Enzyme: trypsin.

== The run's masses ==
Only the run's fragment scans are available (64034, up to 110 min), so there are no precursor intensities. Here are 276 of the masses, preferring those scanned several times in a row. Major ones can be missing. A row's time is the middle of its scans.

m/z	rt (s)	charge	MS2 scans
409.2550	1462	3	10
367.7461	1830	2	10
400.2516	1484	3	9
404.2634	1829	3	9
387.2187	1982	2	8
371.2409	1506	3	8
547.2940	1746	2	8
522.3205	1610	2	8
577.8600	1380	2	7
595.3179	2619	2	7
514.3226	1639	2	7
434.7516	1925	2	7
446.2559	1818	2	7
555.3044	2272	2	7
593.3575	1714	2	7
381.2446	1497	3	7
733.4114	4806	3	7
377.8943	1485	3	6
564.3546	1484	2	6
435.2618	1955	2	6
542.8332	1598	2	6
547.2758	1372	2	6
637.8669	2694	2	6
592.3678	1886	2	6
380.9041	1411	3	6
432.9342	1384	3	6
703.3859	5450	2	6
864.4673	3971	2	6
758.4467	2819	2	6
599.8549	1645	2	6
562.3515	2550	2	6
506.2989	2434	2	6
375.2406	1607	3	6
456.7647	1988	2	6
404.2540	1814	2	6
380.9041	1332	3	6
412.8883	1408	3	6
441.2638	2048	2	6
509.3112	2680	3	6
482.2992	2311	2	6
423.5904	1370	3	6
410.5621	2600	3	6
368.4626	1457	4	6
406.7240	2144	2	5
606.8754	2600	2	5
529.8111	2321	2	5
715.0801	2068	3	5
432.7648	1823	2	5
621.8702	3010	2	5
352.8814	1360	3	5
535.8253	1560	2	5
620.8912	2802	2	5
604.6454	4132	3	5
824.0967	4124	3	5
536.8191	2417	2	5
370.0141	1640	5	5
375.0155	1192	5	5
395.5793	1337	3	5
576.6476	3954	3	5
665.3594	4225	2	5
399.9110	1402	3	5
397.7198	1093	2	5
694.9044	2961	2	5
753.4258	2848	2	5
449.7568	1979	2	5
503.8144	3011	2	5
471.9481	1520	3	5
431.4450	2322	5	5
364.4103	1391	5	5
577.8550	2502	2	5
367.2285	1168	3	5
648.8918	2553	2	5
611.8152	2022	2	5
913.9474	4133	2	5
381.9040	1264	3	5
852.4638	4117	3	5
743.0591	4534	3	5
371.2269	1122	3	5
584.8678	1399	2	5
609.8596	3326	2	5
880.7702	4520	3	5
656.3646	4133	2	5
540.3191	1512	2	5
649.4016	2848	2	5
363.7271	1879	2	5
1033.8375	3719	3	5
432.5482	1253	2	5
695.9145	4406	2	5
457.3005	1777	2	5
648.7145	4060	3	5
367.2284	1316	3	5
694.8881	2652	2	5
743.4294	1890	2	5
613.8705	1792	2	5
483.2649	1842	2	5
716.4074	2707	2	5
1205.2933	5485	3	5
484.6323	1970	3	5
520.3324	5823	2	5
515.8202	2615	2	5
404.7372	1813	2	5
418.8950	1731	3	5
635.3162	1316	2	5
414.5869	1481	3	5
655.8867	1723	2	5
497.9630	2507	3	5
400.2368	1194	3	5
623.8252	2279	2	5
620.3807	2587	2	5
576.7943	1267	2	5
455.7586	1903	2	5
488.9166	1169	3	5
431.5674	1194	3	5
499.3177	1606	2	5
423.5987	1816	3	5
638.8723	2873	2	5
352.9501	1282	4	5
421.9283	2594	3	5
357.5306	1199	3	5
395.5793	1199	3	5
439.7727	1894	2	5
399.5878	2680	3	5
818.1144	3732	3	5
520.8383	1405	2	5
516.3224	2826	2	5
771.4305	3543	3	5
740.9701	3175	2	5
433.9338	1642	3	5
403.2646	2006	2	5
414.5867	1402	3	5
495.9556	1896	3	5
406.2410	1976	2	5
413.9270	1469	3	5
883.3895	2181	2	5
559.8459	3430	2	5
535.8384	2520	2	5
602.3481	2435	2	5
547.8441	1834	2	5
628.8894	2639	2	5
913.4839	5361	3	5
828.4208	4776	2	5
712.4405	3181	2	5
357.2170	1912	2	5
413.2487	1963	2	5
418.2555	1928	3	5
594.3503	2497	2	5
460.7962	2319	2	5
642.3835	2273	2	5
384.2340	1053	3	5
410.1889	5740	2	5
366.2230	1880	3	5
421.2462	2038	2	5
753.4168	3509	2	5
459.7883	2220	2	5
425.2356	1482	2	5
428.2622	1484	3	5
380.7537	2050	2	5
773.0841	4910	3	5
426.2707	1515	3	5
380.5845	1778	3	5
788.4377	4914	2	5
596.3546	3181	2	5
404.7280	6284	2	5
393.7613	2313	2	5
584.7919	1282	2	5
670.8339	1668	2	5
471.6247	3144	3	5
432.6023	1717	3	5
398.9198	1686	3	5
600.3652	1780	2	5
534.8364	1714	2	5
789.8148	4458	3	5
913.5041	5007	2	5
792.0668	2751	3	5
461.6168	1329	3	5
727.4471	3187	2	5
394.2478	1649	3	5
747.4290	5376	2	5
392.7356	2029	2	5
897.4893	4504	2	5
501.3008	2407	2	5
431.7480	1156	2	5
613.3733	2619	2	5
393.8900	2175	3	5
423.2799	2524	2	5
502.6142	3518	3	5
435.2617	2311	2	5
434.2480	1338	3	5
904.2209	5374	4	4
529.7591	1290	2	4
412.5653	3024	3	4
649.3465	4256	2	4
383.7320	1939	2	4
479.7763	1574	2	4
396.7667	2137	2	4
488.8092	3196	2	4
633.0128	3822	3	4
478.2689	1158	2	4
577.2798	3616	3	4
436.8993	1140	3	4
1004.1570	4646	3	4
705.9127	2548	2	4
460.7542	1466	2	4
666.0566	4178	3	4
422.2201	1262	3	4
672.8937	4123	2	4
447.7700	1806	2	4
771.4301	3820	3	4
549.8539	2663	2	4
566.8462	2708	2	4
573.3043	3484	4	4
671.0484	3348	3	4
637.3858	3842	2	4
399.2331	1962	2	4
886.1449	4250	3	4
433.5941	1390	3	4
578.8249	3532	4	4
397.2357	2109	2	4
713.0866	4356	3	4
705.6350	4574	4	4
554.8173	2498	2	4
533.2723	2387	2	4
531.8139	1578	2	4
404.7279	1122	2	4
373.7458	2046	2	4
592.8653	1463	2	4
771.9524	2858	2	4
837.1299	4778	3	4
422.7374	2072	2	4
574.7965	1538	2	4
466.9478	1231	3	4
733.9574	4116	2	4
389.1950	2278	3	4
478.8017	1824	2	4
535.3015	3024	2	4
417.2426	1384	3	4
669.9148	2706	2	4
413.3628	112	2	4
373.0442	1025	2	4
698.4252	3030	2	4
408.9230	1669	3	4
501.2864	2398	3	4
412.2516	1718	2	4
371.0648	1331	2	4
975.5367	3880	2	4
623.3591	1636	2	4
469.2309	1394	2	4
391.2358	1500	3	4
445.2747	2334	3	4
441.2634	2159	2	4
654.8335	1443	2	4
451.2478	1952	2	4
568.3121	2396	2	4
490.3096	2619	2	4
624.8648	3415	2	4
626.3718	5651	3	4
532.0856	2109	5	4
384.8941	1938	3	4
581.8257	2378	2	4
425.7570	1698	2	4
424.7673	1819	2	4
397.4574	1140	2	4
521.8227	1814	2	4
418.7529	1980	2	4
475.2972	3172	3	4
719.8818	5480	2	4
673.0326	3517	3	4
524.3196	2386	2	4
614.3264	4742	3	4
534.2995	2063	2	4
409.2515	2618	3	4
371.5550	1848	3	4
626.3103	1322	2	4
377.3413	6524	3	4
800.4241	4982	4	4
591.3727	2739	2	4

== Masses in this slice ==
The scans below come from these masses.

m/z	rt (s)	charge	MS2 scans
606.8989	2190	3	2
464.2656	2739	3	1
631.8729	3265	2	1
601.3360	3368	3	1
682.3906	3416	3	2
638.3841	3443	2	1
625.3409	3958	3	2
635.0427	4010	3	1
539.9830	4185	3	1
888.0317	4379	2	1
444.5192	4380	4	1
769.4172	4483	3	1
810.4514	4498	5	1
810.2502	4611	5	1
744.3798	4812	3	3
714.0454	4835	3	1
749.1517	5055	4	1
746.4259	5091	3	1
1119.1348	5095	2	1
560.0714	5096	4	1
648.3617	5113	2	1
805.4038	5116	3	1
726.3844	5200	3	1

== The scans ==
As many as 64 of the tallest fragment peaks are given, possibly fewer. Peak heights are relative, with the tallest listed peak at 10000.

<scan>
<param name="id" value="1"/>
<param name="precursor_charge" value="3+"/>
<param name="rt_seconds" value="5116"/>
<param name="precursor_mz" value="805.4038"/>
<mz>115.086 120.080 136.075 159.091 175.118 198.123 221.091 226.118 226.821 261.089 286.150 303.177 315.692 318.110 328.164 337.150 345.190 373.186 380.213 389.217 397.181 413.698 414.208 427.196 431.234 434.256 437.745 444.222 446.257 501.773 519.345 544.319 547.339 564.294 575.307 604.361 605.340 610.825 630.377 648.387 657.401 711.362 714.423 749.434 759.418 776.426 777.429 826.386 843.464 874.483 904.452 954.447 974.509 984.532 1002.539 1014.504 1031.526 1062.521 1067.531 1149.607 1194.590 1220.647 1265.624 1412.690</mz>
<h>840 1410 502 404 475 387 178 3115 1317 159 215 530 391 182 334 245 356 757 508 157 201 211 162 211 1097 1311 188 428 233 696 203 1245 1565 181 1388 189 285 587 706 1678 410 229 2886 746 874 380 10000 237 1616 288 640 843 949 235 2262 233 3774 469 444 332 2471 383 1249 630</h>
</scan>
Possible peptides:
* (+304.21)-DGSFDQIWVSAPSDSLVMR [0.90]
Peak identities: 120.080 [imm(F)] | 159.091 [imm(W)] | 175.118 [y1] | 303.177 [y5++] | 564.294 [b3] | 605.340 [y5] | 711.362 [b4] | 826.386 [b5] | 904.452 [y8] | 954.447 [b6] | 1062.521 [y10] | 1067.531 [b7]
Further peaks fit a co-eluting peptide: (+304.21)-EITEPQFAYGMEGLLQQR/3 at m/z 805.42, with 431.234 [y3] | 544.319 [y4] | 547.339 [b2] | 648.387 [b3] | 657.401 [y5] | 714.423 [y6] | 777.429 [b4] | 843.464 [y7] | 874.483 [b5] | 974.509 [y8] | 1002.539 [b6] | 1031.526 [y9] | 1149.607 [b7] | 1194.590 [y10] | 1220.647 [b8] | 1265.624 [y11] | 1412.690 [y12]

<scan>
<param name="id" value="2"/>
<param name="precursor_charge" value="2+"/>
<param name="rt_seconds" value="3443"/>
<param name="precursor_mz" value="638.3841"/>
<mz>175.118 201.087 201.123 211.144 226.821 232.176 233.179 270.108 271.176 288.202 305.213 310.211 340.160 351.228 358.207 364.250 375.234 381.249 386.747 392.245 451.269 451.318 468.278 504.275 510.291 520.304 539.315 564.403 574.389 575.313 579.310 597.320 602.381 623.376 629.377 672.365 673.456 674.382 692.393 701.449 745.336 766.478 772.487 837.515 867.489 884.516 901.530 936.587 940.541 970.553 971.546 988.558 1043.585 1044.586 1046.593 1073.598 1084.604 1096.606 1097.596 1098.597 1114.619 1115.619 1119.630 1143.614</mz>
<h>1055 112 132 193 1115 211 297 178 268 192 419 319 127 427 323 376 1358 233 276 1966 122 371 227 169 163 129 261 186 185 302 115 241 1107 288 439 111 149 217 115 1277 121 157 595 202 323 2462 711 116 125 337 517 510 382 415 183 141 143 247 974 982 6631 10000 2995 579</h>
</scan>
Possible peptides:
* (+304.21)-SPLVAESIR [0.99]
Peak identities: 175.118 [y1] | 271.176 [y2-NH3] | 288.202 [y2] | 305.213 [tag ion] | 310.211 [int. PLV] | 358.207 [y3-NH3] | 364.250 [a1] | 375.234 [y3] | 381.249 [int. PLVA] | 392.245 [b1] | 504.275 [y4] | 510.291 [int. PLVAE] | 574.389 [a3] | 575.313 [y5] | 597.320 [int. PLVAES] | 602.381 [b3] | 629.377 [p-H2O++] | 673.456 [a4] | 674.382 [y6] | 701.449 [b4] | 772.487 [b5] | 867.489 [y8-NH3] | 884.516 [y8] | 901.530 [b6] | 970.553 [b7-H2O] | 988.558 [b7]

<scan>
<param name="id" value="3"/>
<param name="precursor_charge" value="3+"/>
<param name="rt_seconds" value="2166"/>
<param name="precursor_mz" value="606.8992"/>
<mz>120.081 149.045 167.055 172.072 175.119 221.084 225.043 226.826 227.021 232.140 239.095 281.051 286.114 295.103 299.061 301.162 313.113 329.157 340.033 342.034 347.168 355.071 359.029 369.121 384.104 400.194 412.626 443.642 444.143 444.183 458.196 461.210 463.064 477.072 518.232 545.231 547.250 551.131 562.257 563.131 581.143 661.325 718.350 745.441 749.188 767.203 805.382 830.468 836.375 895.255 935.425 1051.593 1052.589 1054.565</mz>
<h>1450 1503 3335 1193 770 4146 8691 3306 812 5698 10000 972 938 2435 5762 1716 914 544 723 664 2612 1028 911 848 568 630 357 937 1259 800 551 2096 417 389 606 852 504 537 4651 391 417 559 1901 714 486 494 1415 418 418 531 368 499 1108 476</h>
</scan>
Possible peptides: none found

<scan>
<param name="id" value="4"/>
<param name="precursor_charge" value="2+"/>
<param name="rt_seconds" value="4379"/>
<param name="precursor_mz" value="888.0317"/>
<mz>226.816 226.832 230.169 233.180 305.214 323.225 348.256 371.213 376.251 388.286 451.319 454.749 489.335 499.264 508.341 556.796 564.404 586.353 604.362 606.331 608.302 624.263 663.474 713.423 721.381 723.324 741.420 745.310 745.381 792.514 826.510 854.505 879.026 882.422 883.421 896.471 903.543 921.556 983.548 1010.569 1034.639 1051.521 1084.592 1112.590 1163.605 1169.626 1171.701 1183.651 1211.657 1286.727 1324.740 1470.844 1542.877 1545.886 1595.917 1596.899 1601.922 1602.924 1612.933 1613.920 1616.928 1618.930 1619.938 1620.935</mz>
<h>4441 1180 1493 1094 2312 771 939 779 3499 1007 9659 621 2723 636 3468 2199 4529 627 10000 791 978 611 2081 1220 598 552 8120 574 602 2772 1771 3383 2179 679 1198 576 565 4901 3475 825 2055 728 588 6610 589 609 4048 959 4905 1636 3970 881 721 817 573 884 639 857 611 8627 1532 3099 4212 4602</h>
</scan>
Possible peptides:
* (+304.21)-ALDHIEEVIK(+304.21) [0.99]
Peak identities: 305.214 [tag ion] | 348.256 [a1] | 376.251 [b1] | 451.319 [y1] | 489.335 [b2] | 556.796 [b7++] | 564.404 [y2] | 586.353 [y7++] | 604.362 [b3] | 606.331 [b8++] | 663.474 [y3] | 713.423 [a4] | 741.420 [b4] | 792.514 [y4] | 826.510 [a5] | 854.505 [b5] | 879.026 [p-H2O++] | 903.543 [y5-H2O] | 921.556 [y5] | 983.548 [b6] | 1034.639 [y6] | 1084.592 [a7] | 1112.590 [b7] | 1171.701 [y7] | 1211.657 [b8] | 1286.727 [y8] | 1324.740 [b9]

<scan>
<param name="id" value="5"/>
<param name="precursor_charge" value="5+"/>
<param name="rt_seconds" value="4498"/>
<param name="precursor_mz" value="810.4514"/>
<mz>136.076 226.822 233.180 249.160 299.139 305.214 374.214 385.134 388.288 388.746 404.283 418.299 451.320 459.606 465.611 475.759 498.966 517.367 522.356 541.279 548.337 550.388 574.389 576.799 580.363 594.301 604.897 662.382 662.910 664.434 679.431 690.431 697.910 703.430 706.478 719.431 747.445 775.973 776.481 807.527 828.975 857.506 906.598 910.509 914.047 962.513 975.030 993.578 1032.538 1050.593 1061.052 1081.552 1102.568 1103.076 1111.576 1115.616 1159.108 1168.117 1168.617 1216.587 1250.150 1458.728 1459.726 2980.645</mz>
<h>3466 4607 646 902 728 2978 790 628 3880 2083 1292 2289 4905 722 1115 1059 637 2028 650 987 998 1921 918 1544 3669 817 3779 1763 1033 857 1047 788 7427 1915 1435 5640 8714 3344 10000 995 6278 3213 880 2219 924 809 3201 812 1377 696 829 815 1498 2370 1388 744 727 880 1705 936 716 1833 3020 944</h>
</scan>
Possible peptides:
* (+304.21)-IVGESGDK(+304.21)VYYEN(+0.98)GTLYINDK(+304.21)PVEK(+304.21) [0.98]
Peak identities: 136.076 [imm(Y)] | 305.214 [tag ion] | 388.746 [y4++] | 418.299 [b1] | 451.320 [y1] | 517.367 [b2] | 548.337 [int. DK(+304.21)] | 574.389 [b3] | 580.363 [y2] | 604.897 [y5++] | 662.382 [int. NDK(+304.21)] | 679.431 [y3] | 697.910 [b8++] | 703.430 [b4] | 719.431 [y7++] | 747.445 [b9++] | 775.973 [y8++] | 776.481 [y4] | 828.975 [b10++] | 857.506 [y9++] | 910.509 [b11++] | 914.047 [y10++] | 962.513 [b7] | 975.030 [b12++] | 1032.538 [b13++] | 1050.593 [y13++] | 1061.052 [b14++] | 1102.568 [b15-H2O++] | 1103.076 [b15-H2O++ isotope] | 1111.576 [b15++] | 1159.108 [b16-H2O++] | 1168.117 [b16++] | 1168.617 [b16++ isotope]

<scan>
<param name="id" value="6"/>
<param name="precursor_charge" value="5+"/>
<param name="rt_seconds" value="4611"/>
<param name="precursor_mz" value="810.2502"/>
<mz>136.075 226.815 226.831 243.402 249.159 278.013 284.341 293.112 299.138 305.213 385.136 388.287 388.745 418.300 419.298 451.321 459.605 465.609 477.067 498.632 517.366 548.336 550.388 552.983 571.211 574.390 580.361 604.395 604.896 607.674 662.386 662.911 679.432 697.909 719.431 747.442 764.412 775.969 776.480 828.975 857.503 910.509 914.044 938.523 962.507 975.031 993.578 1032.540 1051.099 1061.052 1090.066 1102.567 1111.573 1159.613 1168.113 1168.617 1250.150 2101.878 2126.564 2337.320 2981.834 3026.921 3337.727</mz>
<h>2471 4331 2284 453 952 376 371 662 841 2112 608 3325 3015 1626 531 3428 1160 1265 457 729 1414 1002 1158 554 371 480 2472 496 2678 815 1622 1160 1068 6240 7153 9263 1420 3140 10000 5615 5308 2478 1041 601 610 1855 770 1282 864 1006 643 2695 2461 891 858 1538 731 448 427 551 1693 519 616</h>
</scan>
Against scan 5, the neutral mass is about 1.01 Da lighter. The peaks in common include that scan's y3, y4, y4++, y5++, y7++, y8++, y9++ and y10++.
Possible peptides:
* (+304.21)-IVGESGDK(+304.21)VYYENGTLYINDK(+304.21)PVEK(+304.21) [0.99]
Peak identities: 136.075 [imm(Y)] | 293.112 [int. YE] | 305.213 [tag ion] | 388.745 [y4++] | 418.300 [b1] | 451.321 [y1] | 517.366 [b2] | 548.336 [int. DK(+304.21)] | 574.390 [b3] | 580.361 [y2] | 604.896 [y5++] | 662.386 [y12+++] | 679.432 [y3] | 697.909 [b8++] | 719.431 [y7++] | 747.442 [b9++] | 775.969 [y8++] | 776.480 [y4] | 828.975 [b10++] | 857.503 [y9++] | 910.509 [b11++] | 914.044 [y10++] | 962.507 [b7] | 975.031 [b12++] | 1102.567 [b15-NH3++]

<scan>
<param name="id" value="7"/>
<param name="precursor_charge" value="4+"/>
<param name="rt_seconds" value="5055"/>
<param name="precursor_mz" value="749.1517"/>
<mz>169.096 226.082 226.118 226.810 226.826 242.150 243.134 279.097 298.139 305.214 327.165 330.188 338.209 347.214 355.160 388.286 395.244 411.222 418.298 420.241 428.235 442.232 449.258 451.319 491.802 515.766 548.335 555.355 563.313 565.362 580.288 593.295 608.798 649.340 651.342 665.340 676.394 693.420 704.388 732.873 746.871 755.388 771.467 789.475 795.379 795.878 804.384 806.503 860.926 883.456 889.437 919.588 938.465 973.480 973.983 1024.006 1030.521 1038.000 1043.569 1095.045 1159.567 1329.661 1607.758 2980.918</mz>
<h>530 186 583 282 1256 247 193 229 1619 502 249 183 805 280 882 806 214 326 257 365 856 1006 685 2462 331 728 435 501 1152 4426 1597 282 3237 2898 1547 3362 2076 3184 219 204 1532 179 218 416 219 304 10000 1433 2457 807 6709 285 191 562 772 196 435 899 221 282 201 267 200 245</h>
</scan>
Possible peptides:
* (+304.21)-TENPHFEGIYDIGPAELLQNK(+304.21) [0.99]
Peak identities: 169.096 [int. PA] | 226.118 [int. GPA] | 242.150 [int. LQ] | 243.134 [int. EL] | 279.097 [int. YD] | 298.139 [int. PAE] | 305.214 [tag ion] | 347.214 [y3++] | 355.160 [int. GPAE] | 395.244 [y4-NH3++] | 411.222 [int. PAEL] | 442.232 [b5++] | 451.319 [y1] | 515.766 [b6++] | 548.335 [y2-NH3] | 565.362 [y2] | 580.288 [b7++] | 608.798 [b8++] | 649.340 [b3] | 665.340 [b9++] | 676.394 [y3-NH3] | 693.420 [y3] | 746.871 [b10++] | 789.475 [y4-NH3] | 795.379 [b11-H2O++] | 795.878 [b11-NH3++] | 804.384 [b11++] | 806.503 [y4] | 860.926 [b12++] | 883.456 [b5] | 889.437 [b13++] | 919.588 [y5] | 973.480 [b15++] | 973.983 [b15++ isotope] | 1030.521 [b6] | 1038.000 [b16++] | 1159.567 [b7] | 1329.661 [b9] | 1607.758 [b11]

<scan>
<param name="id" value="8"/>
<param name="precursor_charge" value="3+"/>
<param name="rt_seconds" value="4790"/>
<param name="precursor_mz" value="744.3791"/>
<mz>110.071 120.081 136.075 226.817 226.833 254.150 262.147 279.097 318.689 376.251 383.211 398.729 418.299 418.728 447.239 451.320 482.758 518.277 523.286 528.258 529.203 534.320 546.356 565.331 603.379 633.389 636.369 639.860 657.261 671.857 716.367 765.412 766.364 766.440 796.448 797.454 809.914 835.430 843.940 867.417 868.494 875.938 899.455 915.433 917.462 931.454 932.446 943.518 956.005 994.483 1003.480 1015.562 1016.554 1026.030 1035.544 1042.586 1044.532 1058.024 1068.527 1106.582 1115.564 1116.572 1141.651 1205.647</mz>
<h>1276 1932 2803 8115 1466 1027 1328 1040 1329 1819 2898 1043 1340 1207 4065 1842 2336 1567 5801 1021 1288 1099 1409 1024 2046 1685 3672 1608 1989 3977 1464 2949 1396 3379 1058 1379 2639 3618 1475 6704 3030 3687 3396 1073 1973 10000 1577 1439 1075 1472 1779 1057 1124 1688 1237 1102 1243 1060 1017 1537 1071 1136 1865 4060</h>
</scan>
Possible peptides:
* (+304.21)-LQGYYDALAESGIAANDR [0.99]
Peak identities: 136.075 [imm(Y)] | 418.299 [b1] | 528.258 [y5-H2O] | 546.356 [b2] | 603.379 [b3] | 716.367 [y7] | 766.440 [b4] | 932.446 [y9] | 1003.480 [y10] | 1044.532 [b6] | 1115.564 [b7] | 1116.572 [y11]

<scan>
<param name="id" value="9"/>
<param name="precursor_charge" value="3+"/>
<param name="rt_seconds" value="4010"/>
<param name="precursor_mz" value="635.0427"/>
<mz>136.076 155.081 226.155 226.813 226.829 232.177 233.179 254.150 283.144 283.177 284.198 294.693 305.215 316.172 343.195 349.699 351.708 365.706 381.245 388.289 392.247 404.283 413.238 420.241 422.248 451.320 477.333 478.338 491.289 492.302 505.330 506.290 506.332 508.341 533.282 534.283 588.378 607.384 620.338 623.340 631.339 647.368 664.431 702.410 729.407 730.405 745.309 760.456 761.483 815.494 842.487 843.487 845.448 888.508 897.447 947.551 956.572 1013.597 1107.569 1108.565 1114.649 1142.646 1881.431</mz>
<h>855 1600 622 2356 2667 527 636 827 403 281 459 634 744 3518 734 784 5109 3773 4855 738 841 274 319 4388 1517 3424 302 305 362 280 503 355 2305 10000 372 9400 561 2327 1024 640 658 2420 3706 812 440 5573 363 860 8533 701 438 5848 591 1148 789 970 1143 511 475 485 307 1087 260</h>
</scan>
Possible peptides:
* (+304.21)-N(+0.98)NPVLIGEPGVGK(+304.21) [0.98]
Peak identities: 155.081 [int. PG] | 254.150 [int. PGV] | 284.198 [int. LIG] | 305.215 [tag ion] | 381.245 [y5++] | 392.247 [a1] | 413.238 [int. LIGE] | 420.241 [b1] | 451.320 [y1] | 506.290 [a2] | 508.341 [y2] | 534.283 [b2] | 631.339 [b3] | 664.431 [y4] | 702.410 [a4] | 730.405 [b4] | 761.483 [y5] | 815.494 [a5] | 843.487 [b5] | 947.551 [y7] | 956.572 [b6] | 1013.597 [b7] | 1114.649 [a8] | 1142.646 [b8]

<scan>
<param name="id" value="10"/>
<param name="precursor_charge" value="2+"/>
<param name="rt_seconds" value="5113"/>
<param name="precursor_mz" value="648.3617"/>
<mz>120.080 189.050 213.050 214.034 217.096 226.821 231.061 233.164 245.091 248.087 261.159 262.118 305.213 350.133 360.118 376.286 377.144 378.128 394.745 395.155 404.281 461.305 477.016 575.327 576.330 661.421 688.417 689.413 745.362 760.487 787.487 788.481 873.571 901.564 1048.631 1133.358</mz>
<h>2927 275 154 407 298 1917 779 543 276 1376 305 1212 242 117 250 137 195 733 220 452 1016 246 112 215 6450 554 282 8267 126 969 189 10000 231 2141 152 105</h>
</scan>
Possible peptides:
* (+304.21)-VGDIVIFND [0.99]
Peak identities: 120.080 [imm(F)] | 231.061 [y2-NH3] | 233.164 [int. IF-CO] | 248.087 [y2] | 261.159 [int. IF] | 262.118 [int. FN] | 305.213 [tag ion] | 376.286 [a1] | 377.144 [y3-H2O] | 378.128 [y3-NH3] | 395.155 [y3] | 404.281 [b1] | 461.305 [b2] | 576.330 [b3] | 661.421 [a4] | 689.413 [b4] | 760.487 [a5] | 788.481 [b5] | 873.571 [a6] | 901.564 [b6] | 1048.631 [b7]

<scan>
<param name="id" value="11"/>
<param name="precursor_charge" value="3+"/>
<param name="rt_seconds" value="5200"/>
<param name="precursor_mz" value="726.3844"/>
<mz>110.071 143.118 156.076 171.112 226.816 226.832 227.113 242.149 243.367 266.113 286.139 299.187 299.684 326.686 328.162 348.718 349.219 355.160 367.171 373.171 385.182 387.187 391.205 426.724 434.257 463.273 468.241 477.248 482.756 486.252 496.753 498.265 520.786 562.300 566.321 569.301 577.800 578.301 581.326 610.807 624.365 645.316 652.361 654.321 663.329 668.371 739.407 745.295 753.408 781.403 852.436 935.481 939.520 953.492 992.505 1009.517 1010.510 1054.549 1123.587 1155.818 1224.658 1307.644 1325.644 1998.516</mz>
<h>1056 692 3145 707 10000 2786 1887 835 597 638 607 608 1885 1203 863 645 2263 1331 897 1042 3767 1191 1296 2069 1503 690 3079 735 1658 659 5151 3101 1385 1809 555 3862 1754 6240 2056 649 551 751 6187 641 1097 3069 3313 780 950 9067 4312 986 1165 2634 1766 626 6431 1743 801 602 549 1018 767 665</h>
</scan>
Possible peptides:
* (+304.21)-EFAEATGIDSLAVAIGTAH [0.99]
Peak identities: 110.071 [imm(H)] | 143.118 [int. GI-CO] | 156.076 [y1] | 171.112 [int. GI] | 227.113 [y2] | 242.149 [int. AVA] | 286.139 [int. GID] | 328.162 [y3] | 367.171 [y4-H2O] | 373.171 [int. AEAT] | 385.182 [y4] | 387.187 [int. TGID] | 434.257 [b1] | 498.265 [y5] | 569.301 [y6] | 581.326 [b2] | 624.365 [a3] | 652.361 [b3] | 668.371 [y7] | 739.407 [y8] | 753.408 [a4] | 781.403 [b4] | 852.436 [b5] | 935.481 [b6-H2O] | 939.520 [y10] | 953.492 [b6] | 992.505 [b7-H2O] | 1010.510 [b7] | 1054.549 [y11] | 1123.587 [b8] | 1224.658 [y13] | 1307.644 [b10-H2O] | 1325.644 [b10]

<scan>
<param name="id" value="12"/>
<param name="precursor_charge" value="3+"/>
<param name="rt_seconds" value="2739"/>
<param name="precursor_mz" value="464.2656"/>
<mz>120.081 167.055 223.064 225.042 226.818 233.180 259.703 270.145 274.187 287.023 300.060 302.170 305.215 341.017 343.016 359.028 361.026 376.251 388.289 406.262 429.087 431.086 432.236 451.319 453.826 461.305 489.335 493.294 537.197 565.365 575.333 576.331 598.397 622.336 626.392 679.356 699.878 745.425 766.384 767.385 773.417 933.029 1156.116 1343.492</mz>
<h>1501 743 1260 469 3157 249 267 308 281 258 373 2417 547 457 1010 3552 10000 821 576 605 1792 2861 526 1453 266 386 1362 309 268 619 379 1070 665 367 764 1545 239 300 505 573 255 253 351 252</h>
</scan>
Possible peptides:
* (+304.21)-TSEGFNK(+304.21) [0.90]
Peak identities: 120.081 [imm(F)] | 305.215 [tag ion] | 406.262 [b1] | 451.319 [y1] | 493.294 [b2] | 565.365 [y2] | 622.336 [b3] | 679.356 [b4]

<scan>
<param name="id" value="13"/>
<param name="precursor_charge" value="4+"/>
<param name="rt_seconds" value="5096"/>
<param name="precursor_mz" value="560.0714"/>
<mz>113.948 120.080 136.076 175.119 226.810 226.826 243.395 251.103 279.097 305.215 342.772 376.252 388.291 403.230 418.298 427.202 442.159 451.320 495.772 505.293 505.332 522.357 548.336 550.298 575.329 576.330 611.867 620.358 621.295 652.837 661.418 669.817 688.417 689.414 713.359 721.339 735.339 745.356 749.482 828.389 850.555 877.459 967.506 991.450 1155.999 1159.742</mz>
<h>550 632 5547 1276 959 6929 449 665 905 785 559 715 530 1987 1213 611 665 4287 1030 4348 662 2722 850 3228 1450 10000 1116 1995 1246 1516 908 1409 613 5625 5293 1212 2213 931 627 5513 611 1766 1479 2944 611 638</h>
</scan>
Possible peptides:
* (+304.21)-ISDEQLDQAIANIAK(+304.21) [0.90]
Peak identities: 305.215 [tag ion] | 418.298 [b1] | 451.320 [y1] | 505.332 [b2] | 522.357 [y2] | 620.358 [b3] | 749.482 [y4] | 877.459 [b5]
Further peaks fit a co-eluting peptide: (+304.21)-AEALYDYFVER/3 at m/z 560.62, with 175.119 [y1] | 403.230 [y3] | 505.293 [b2] | 550.298 [y4] | 576.330 [b3] | 689.414 [b4] | 713.359 [y5] | 828.389 [y6] | 967.506 [b6] | 991.450 [y7]

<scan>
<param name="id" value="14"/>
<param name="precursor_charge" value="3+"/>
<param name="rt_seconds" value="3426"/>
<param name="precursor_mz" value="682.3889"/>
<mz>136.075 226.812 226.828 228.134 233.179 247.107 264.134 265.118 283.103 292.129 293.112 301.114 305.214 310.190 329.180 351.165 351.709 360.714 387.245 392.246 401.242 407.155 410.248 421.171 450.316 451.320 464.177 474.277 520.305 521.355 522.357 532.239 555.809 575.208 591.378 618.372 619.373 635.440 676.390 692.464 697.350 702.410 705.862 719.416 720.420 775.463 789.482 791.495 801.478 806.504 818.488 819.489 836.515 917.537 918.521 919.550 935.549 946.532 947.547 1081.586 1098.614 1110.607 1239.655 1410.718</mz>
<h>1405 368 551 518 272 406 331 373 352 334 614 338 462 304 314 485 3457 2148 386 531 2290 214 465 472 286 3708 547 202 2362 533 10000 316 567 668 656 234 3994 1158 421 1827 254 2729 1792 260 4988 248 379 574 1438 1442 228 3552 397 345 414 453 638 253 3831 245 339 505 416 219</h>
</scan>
Possible peptides:
* (+304.21)-SQVTVQYENGIAK(+304.21) [0.99]
Peak identities: 136.075 [imm(Y)] | 228.134 [int. QV] | 264.134 [int. QY-CO] | 265.118 [int. YE-CO] | 283.103 [int. ENG-H2O] | 292.129 [int. QY] | 293.112 [int. YE] | 301.114 [int. ENG] | 305.214 [tag ion] | 329.180 [int. QVT] | 392.246 [b1] | 407.155 [int. YEN] | 421.171 [int. QYE] | 451.320 [y1] | 464.177 [int. YENG] | 520.305 [b2] | 522.357 [y2] | 591.378 [a3] | 619.373 [b3] | 635.440 [y3] | 676.390 [p-H2O+++] | 692.464 [y4] | 702.410 [b4-H2O] | 720.420 [b4] | 789.482 [y5-NH3] | 791.495 [a5] | 801.478 [b5-H2O] | 806.504 [y5] | 819.489 [b5] | 917.537 [y6-H2O] | 918.521 [y6-NH3] | 919.550 [a6] | 935.549 [y6] | 947.547 [b6] | 1081.586 [y7-NH3] | 1098.614 [y7] | 1110.607 [b7] | 1239.655 [b8] | 1410.718 [b10]

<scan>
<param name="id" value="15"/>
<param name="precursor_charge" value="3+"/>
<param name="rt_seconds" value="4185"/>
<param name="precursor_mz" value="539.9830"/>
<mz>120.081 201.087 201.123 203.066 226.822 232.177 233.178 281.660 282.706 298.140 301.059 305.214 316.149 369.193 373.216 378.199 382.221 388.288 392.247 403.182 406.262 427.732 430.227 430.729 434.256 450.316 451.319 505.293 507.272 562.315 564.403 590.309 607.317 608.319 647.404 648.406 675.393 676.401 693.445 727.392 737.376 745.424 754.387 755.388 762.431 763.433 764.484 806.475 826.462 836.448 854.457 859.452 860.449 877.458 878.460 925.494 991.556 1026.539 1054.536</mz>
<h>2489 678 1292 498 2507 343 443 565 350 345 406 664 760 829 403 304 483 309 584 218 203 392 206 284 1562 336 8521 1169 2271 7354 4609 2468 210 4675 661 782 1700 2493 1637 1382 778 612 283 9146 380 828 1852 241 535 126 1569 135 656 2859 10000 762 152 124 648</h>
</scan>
Possible peptides:
* (+304.21)-SN(+0.98)TFVAELK(+304.21) [0.99]
Peak identities: 120.081 [imm(F)] | 201.087 [int. AE] | 282.706 [y2++] | 305.214 [tag ion] | 392.247 [b1] | 451.319 [y1] | 507.272 [b2] | 564.403 [y2] | 590.309 [b3-H2O] | 608.319 [b3] | 693.445 [y3] | 727.392 [a4] | 737.376 [b4-H2O] | 755.388 [b4] | 764.484 [y4] | 826.462 [a5] | 836.448 [b5-H2O] | 854.457 [b5] | 925.494 [b6] | 1026.539 [a7] | 1054.536 [b7]

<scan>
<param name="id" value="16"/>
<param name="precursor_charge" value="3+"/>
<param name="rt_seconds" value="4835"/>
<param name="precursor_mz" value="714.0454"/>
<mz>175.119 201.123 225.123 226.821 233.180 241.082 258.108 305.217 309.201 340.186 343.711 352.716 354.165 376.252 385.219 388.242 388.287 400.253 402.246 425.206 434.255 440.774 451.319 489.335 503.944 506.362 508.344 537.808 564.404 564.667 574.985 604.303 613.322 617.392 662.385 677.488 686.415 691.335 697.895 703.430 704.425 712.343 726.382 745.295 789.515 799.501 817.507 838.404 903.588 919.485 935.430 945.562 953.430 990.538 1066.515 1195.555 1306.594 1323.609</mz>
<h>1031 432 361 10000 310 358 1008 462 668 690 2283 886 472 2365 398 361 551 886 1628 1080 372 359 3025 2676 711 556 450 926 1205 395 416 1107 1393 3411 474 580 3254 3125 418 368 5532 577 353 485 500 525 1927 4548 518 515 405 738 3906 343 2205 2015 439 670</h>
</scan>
Possible peptides:
* (+304.21)-ALQSLQELDFSSDQVR [0.99]
Peak identities: 175.119 [y1] | 201.123 [int. SL] | 258.108 [int. QE] | 376.252 [b1] | 385.219 [y3-NH3] | 402.246 [y3] | 489.335 [b2] | 604.303 [y5] | 617.392 [b3] | 686.415 [b4-H2O] | 691.335 [y6] | 704.425 [b4] | 789.515 [a5] | 799.501 [b5-H2O] | 817.507 [b5] | 838.404 [y7] | 945.562 [b6] | 953.430 [y8] | 1066.515 [y9] | 1195.555 [y10] | 1306.594 [y11-NH3] | 1323.609 [y11]

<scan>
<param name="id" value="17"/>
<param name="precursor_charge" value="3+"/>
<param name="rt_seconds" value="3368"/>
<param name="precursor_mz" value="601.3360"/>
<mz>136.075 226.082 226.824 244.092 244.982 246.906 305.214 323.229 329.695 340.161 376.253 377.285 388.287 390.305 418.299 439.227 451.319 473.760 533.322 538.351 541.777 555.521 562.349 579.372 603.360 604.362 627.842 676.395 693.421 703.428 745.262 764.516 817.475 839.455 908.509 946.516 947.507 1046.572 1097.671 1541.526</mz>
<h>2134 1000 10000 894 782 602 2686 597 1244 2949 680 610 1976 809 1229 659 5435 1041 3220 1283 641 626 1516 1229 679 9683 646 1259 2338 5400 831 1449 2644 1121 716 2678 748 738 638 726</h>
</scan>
Possible peptides:
* (+304.21)-IDAVNEYNQK(+304.21) [0.99]
Peak identities: 136.075 [imm(Y)] | 226.082 [int. NE-H2O] | 244.092 [int. NE] | 305.214 [tag ion] | 390.305 [a1] | 418.299 [b1] | 451.319 [y1] | 533.322 [b2] | 541.777 [y6-NH3++] | 562.349 [y2-NH3] | 579.372 [y2] | 604.362 [b3] | 676.395 [y3-NH3] | 693.421 [y3] | 703.428 [b4] | 817.475 [b5] | 839.455 [y4-NH3] | 946.516 [b6]

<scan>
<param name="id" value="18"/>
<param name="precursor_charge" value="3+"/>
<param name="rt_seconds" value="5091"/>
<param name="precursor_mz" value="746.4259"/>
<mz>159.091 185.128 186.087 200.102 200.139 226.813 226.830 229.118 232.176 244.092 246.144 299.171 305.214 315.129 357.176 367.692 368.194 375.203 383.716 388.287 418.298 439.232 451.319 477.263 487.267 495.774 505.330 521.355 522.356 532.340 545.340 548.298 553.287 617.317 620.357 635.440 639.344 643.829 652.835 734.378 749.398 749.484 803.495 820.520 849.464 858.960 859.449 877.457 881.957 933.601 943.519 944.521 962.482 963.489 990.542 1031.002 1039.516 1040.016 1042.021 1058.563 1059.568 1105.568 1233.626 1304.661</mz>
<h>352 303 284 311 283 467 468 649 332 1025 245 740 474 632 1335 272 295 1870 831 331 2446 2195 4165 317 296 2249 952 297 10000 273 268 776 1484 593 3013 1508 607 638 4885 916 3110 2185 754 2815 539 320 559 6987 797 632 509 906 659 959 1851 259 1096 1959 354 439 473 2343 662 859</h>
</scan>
The same neutral mass as scan 13, in a different charge state and at about the same time. The peaks in common include scan 13's b1, b2, b3, b5, y1, y2 and y4.
Possible peptides:
* (+304.21)-ISDEQLDQAIANIAK(+304.21) [0.99]
Peak identities: 185.128 [int. AI] | 186.087 [int. AN] | 200.102 [int. QA] | 229.118 [int. LD] | 244.092 [int. DQ] | 299.171 [int. IAN] | 305.214 [tag ion] | 315.129 [int. DQA] | 357.176 [int. QLD] | 418.298 [b1] | 451.319 [y1] | 505.330 [b2] | 522.356 [y2] | 620.357 [b3] | 635.440 [y3] | 749.398 [b4] | 749.484 [y4] | 803.495 [y5-NH3] | 820.520 [y5] | 849.464 [a5] | 859.449 [b5-H2O] | 877.457 [b5] | 933.601 [y6] | 990.542 [b6] | 1105.568 [b7] | 1233.626 [b8] | 1304.661 [b9]

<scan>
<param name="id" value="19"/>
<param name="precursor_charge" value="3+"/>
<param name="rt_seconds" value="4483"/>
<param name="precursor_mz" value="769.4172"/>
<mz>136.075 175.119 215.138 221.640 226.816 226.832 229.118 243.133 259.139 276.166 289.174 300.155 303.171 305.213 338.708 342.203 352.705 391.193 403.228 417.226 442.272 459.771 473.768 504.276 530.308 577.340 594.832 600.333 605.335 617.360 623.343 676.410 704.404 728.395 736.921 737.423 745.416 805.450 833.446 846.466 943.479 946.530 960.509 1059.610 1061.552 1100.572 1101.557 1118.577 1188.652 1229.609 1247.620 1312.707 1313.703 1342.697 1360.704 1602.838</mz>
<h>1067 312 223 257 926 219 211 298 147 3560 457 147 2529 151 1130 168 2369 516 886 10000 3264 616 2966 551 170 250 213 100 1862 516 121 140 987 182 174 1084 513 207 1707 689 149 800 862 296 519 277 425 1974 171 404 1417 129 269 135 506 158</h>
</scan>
Possible peptides:
* (+304.21)-HYVELLEGTNTQLLDTR [0.99]
Peak identities: 136.075 [imm(Y)] | 175.119 [y1] | 215.138 [int. EL-CO] | 221.640 [b1++] | 229.118 [int. VE] | 243.133 [int. EL] | 259.139 [y2-NH3] | 276.166 [y2] | 300.155 [int. LEG] | 303.171 [b2++] | 305.213 [tag ion] | 342.203 [int. VEL] | 352.705 [b3++] | 391.193 [y3] | 417.226 [b4++] | 442.272 [b1] | 473.768 [b5++] | 504.276 [y4] | 530.308 [b6++] | 577.340 [a2] | 594.832 [b7++] | 600.333 [y5-NH3] | 605.335 [b2] | 617.360 [y5] | 623.343 [b8++] | 676.410 [a3] | 704.404 [b3] | 728.395 [y6-NH3] | 745.416 [y6] | 805.450 [a4] | 833.446 [b4] | 846.466 [y7] | 943.479 [y8-NH3] | 946.530 [b5] | 960.509 [y8] | 1059.610 [b6] | 1061.552 [y9] | 1100.572 [y10-H2O] | 1101.557 [y10-NH3] | 1118.577 [y10] | 1188.652 [b7] | 1229.609 [y11-H2O] | 1247.620 [y11] | 1342.697 [y12-H2O] | 1360.704 [y12] | 1602.838 [y14]

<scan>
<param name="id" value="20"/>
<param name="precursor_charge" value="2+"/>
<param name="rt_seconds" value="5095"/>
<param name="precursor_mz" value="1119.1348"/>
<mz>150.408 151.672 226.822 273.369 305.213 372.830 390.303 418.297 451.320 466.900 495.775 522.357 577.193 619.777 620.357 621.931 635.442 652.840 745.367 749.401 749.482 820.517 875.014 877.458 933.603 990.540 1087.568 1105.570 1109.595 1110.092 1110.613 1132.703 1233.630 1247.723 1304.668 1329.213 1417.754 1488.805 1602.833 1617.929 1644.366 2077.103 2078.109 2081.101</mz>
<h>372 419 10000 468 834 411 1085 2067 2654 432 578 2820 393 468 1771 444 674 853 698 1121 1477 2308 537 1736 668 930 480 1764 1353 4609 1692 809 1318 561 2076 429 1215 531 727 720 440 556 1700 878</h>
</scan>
Same neutral mass as scan 18, in a different charge state and at about the same time. The peaks in common include scan 18's b8, b9, y1, y2, y3, y4, y5 and y6.
Possible peptides:
* (+304.21)-ISDEQLDQAIANIAK(+304.21) [0.99]
Peak identities: 305.213 [tag ion] | 390.303 [a1] | 418.297 [b1] | 451.320 [y1] | 522.357 [y2] | 620.357 [b3] | 635.442 [y3] | 749.401 [b4] | 749.482 [y4] | 820.517 [y5] | 877.458 [b5] | 933.603 [y6] | 990.540 [b6] | 1087.568 [b7-H2O] | 1105.570 [b7] | 1110.613 [p-NH3++] | 1132.703 [y8] | 1233.630 [b8] | 1247.723 [y9] | 1304.668 [b9] | 1417.754 [b10] | 1602.833 [b12] | 1617.929 [y12]

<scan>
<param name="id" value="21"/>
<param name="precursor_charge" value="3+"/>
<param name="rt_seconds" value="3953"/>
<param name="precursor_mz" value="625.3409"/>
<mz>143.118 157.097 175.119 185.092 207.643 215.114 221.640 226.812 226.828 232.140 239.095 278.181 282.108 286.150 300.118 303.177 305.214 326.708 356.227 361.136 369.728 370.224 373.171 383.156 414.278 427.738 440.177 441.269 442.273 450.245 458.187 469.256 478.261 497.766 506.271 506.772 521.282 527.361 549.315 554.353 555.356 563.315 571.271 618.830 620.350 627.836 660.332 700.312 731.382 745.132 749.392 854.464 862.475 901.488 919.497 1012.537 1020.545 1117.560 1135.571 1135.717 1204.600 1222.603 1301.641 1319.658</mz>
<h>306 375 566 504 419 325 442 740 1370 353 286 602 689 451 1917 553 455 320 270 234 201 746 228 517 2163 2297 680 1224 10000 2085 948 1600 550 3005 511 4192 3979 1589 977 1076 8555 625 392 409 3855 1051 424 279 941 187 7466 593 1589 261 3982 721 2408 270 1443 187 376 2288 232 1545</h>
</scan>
Possible peptides:
* (+304.21)-HLPSDTGIEVAFAGR [0.99]
Peak identities: 157.097 [int. PS-CO] | 175.119 [y1] | 185.092 [int. PS] | 215.114 [y2-NH3] | 221.640 [b1++] | 232.140 [y2] | 278.181 [b2++] | 282.108 [int. PSD-H2O] | 286.150 [y3-NH3] | 300.118 [int. PSD] | 303.177 [y3] | 305.214 [tag ion] | 326.708 [b3++] | 361.136 [int. SDTG] | 370.224 [b4++] | 414.278 [a1] | 427.738 [b5++] | 442.273 [b1] | 450.245 [y4] | 458.187 [int. PSDTG] | 469.256 [b6-H2O++] | 478.261 [b6++] | 497.766 [b7-H2O++] | 506.772 [b7++] | 521.282 [y5] | 527.361 [a2] | 555.356 [b2] | 563.315 [b8++] | 571.271 [int. PSDTGI] | 618.830 [b9-H2O++] | 620.350 [y6] | 627.836 [b9++] | 660.332 [y13++] | 731.382 [y7-H2O] | 749.392 [y7] | 854.464 [b5] | 862.475 [y8] | 901.488 [y9-H2O] | 919.497 [y9] | 1012.537 [b7] | 1020.545 [y10] | 1117.560 [y11-H2O] | 1135.571 [y11] | 1204.600 [y12-H2O] | 1222.603 [y12] | 1301.641 [y13-H2O] | 1319.658 [y13]

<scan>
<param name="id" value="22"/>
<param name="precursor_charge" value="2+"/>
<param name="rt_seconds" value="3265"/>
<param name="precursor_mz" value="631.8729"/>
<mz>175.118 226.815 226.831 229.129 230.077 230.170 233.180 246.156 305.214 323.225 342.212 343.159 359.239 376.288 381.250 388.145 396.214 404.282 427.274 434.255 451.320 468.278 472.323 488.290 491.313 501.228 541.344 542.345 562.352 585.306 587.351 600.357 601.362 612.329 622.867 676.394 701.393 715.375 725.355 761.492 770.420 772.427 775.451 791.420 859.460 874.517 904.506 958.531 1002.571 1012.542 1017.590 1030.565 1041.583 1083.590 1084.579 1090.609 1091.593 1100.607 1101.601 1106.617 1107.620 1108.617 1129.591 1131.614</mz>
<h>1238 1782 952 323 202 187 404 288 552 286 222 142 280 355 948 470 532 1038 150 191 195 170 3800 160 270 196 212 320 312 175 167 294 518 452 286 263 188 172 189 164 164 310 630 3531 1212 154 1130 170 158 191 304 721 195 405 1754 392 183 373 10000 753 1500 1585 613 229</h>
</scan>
Possible peptides:
* (+304.21)-VSANDIIAR [0.99]
Peak identities: 175.118 [y1] | 229.129 [y2-NH3] | 246.156 [y2] | 305.214 [tag ion] | 342.212 [y3-NH3] | 343.159 [int. NDI] | 359.239 [y3] | 376.288 [a1] | 388.145 [int. SAND] | 404.282 [b1] | 472.323 [y4] | 491.313 [b2] | 562.352 [b3] | 587.351 [y5] | 622.867 [p-H2O++] | 676.394 [b4] | 701.393 [y6] | 772.427 [y7] | 791.420 [b5] | 859.460 [y8] | 904.506 [b6] | 1017.590 [b7]

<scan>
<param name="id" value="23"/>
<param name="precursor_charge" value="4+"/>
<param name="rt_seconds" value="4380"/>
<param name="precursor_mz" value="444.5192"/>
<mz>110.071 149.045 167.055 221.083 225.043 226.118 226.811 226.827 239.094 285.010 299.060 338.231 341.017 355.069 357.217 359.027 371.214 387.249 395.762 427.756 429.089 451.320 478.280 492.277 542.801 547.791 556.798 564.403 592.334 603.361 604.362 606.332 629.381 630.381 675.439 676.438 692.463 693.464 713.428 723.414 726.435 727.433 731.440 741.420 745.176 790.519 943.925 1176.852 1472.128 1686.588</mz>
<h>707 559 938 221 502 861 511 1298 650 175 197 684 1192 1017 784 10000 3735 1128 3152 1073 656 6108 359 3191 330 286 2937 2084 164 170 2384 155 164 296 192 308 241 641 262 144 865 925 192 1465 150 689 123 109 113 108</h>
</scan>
The same neutral mass as scan 4, in a different charge state and at about the same time. The peaks in common include scan 4's b3, b4, b7++, b8++, y1 and y2.
Possible peptides:
* (+304.21)-ALDHIEEVIK(+304.21) [0.99]
Peak identities: 110.071 [imm(H)] | 371.214 [b4++] | 427.756 [b5++] | 451.320 [y1] | 492.277 [b6++] | 547.791 [b7-H2O++] | 556.798 [b7++] | 564.403 [y2] | 604.362 [b3] | 606.332 [b8++] | 713.428 [a4] | 723.414 [b4-H2O] | 741.420 [b4]

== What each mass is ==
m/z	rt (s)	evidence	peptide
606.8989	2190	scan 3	unknown
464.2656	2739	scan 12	(+304.21)-TSEGFNK(+304.21)
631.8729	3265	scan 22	(+304.21)-VSANDIIAR
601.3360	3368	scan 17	(+304.21)-IDAVNEYNQK(+304.21)
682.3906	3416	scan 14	(+304.21)-SQVTVQYENGIAK(+304.21)
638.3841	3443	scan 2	(+304.21)-SPLVAESIR
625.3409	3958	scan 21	(+304.21)-HLPSDTGIEVAFAGR
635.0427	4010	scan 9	(+304.21)-N(+0.98)NPVLIGEPGVGK(+304.21)
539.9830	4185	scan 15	(+304.21)-SN(+0.98)TFVAELK(+304.21)
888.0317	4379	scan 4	(+304.21)-ALDHIEEVIK(+304.21)
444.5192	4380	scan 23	(+304.21)-ALDHIEEVIK(+304.21)
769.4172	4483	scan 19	(+304.21)-HYVELLEGTNTQLLDTR
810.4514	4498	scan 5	(+304.21)-IVGESGDK(+304.21)VYYEN(+0.98)GTLYINDK(+304.21)PVEK(+304.21)
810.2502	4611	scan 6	(+304.21)-IVGESGDK(+304.21)VYYENGTLYINDK(+304.21)PVEK(+304.21)
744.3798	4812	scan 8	(+304.21)-LQGYYDALAESGIAANDR
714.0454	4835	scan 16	(+304.21)-ALQSLQELDFSSDQVR
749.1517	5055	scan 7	(+304.21)-TENPHFEGIYDIGPAELLQNK(+304.21)
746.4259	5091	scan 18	(+304.21)-ISDEQLDQAIANIAK(+304.21)
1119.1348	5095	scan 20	(+304.21)-ISDEQLDQAIANIAK(+304.21)
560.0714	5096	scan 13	(+304.21)-ISDEQLDQAIANIAK(+304.21)
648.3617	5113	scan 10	(+304.21)-VGDIVIFND
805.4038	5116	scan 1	(+304.21)-DGSFDQIWVSAPSDSLVMR
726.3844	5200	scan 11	(+304.21)-EFAEATGIDSLAVAIGTAH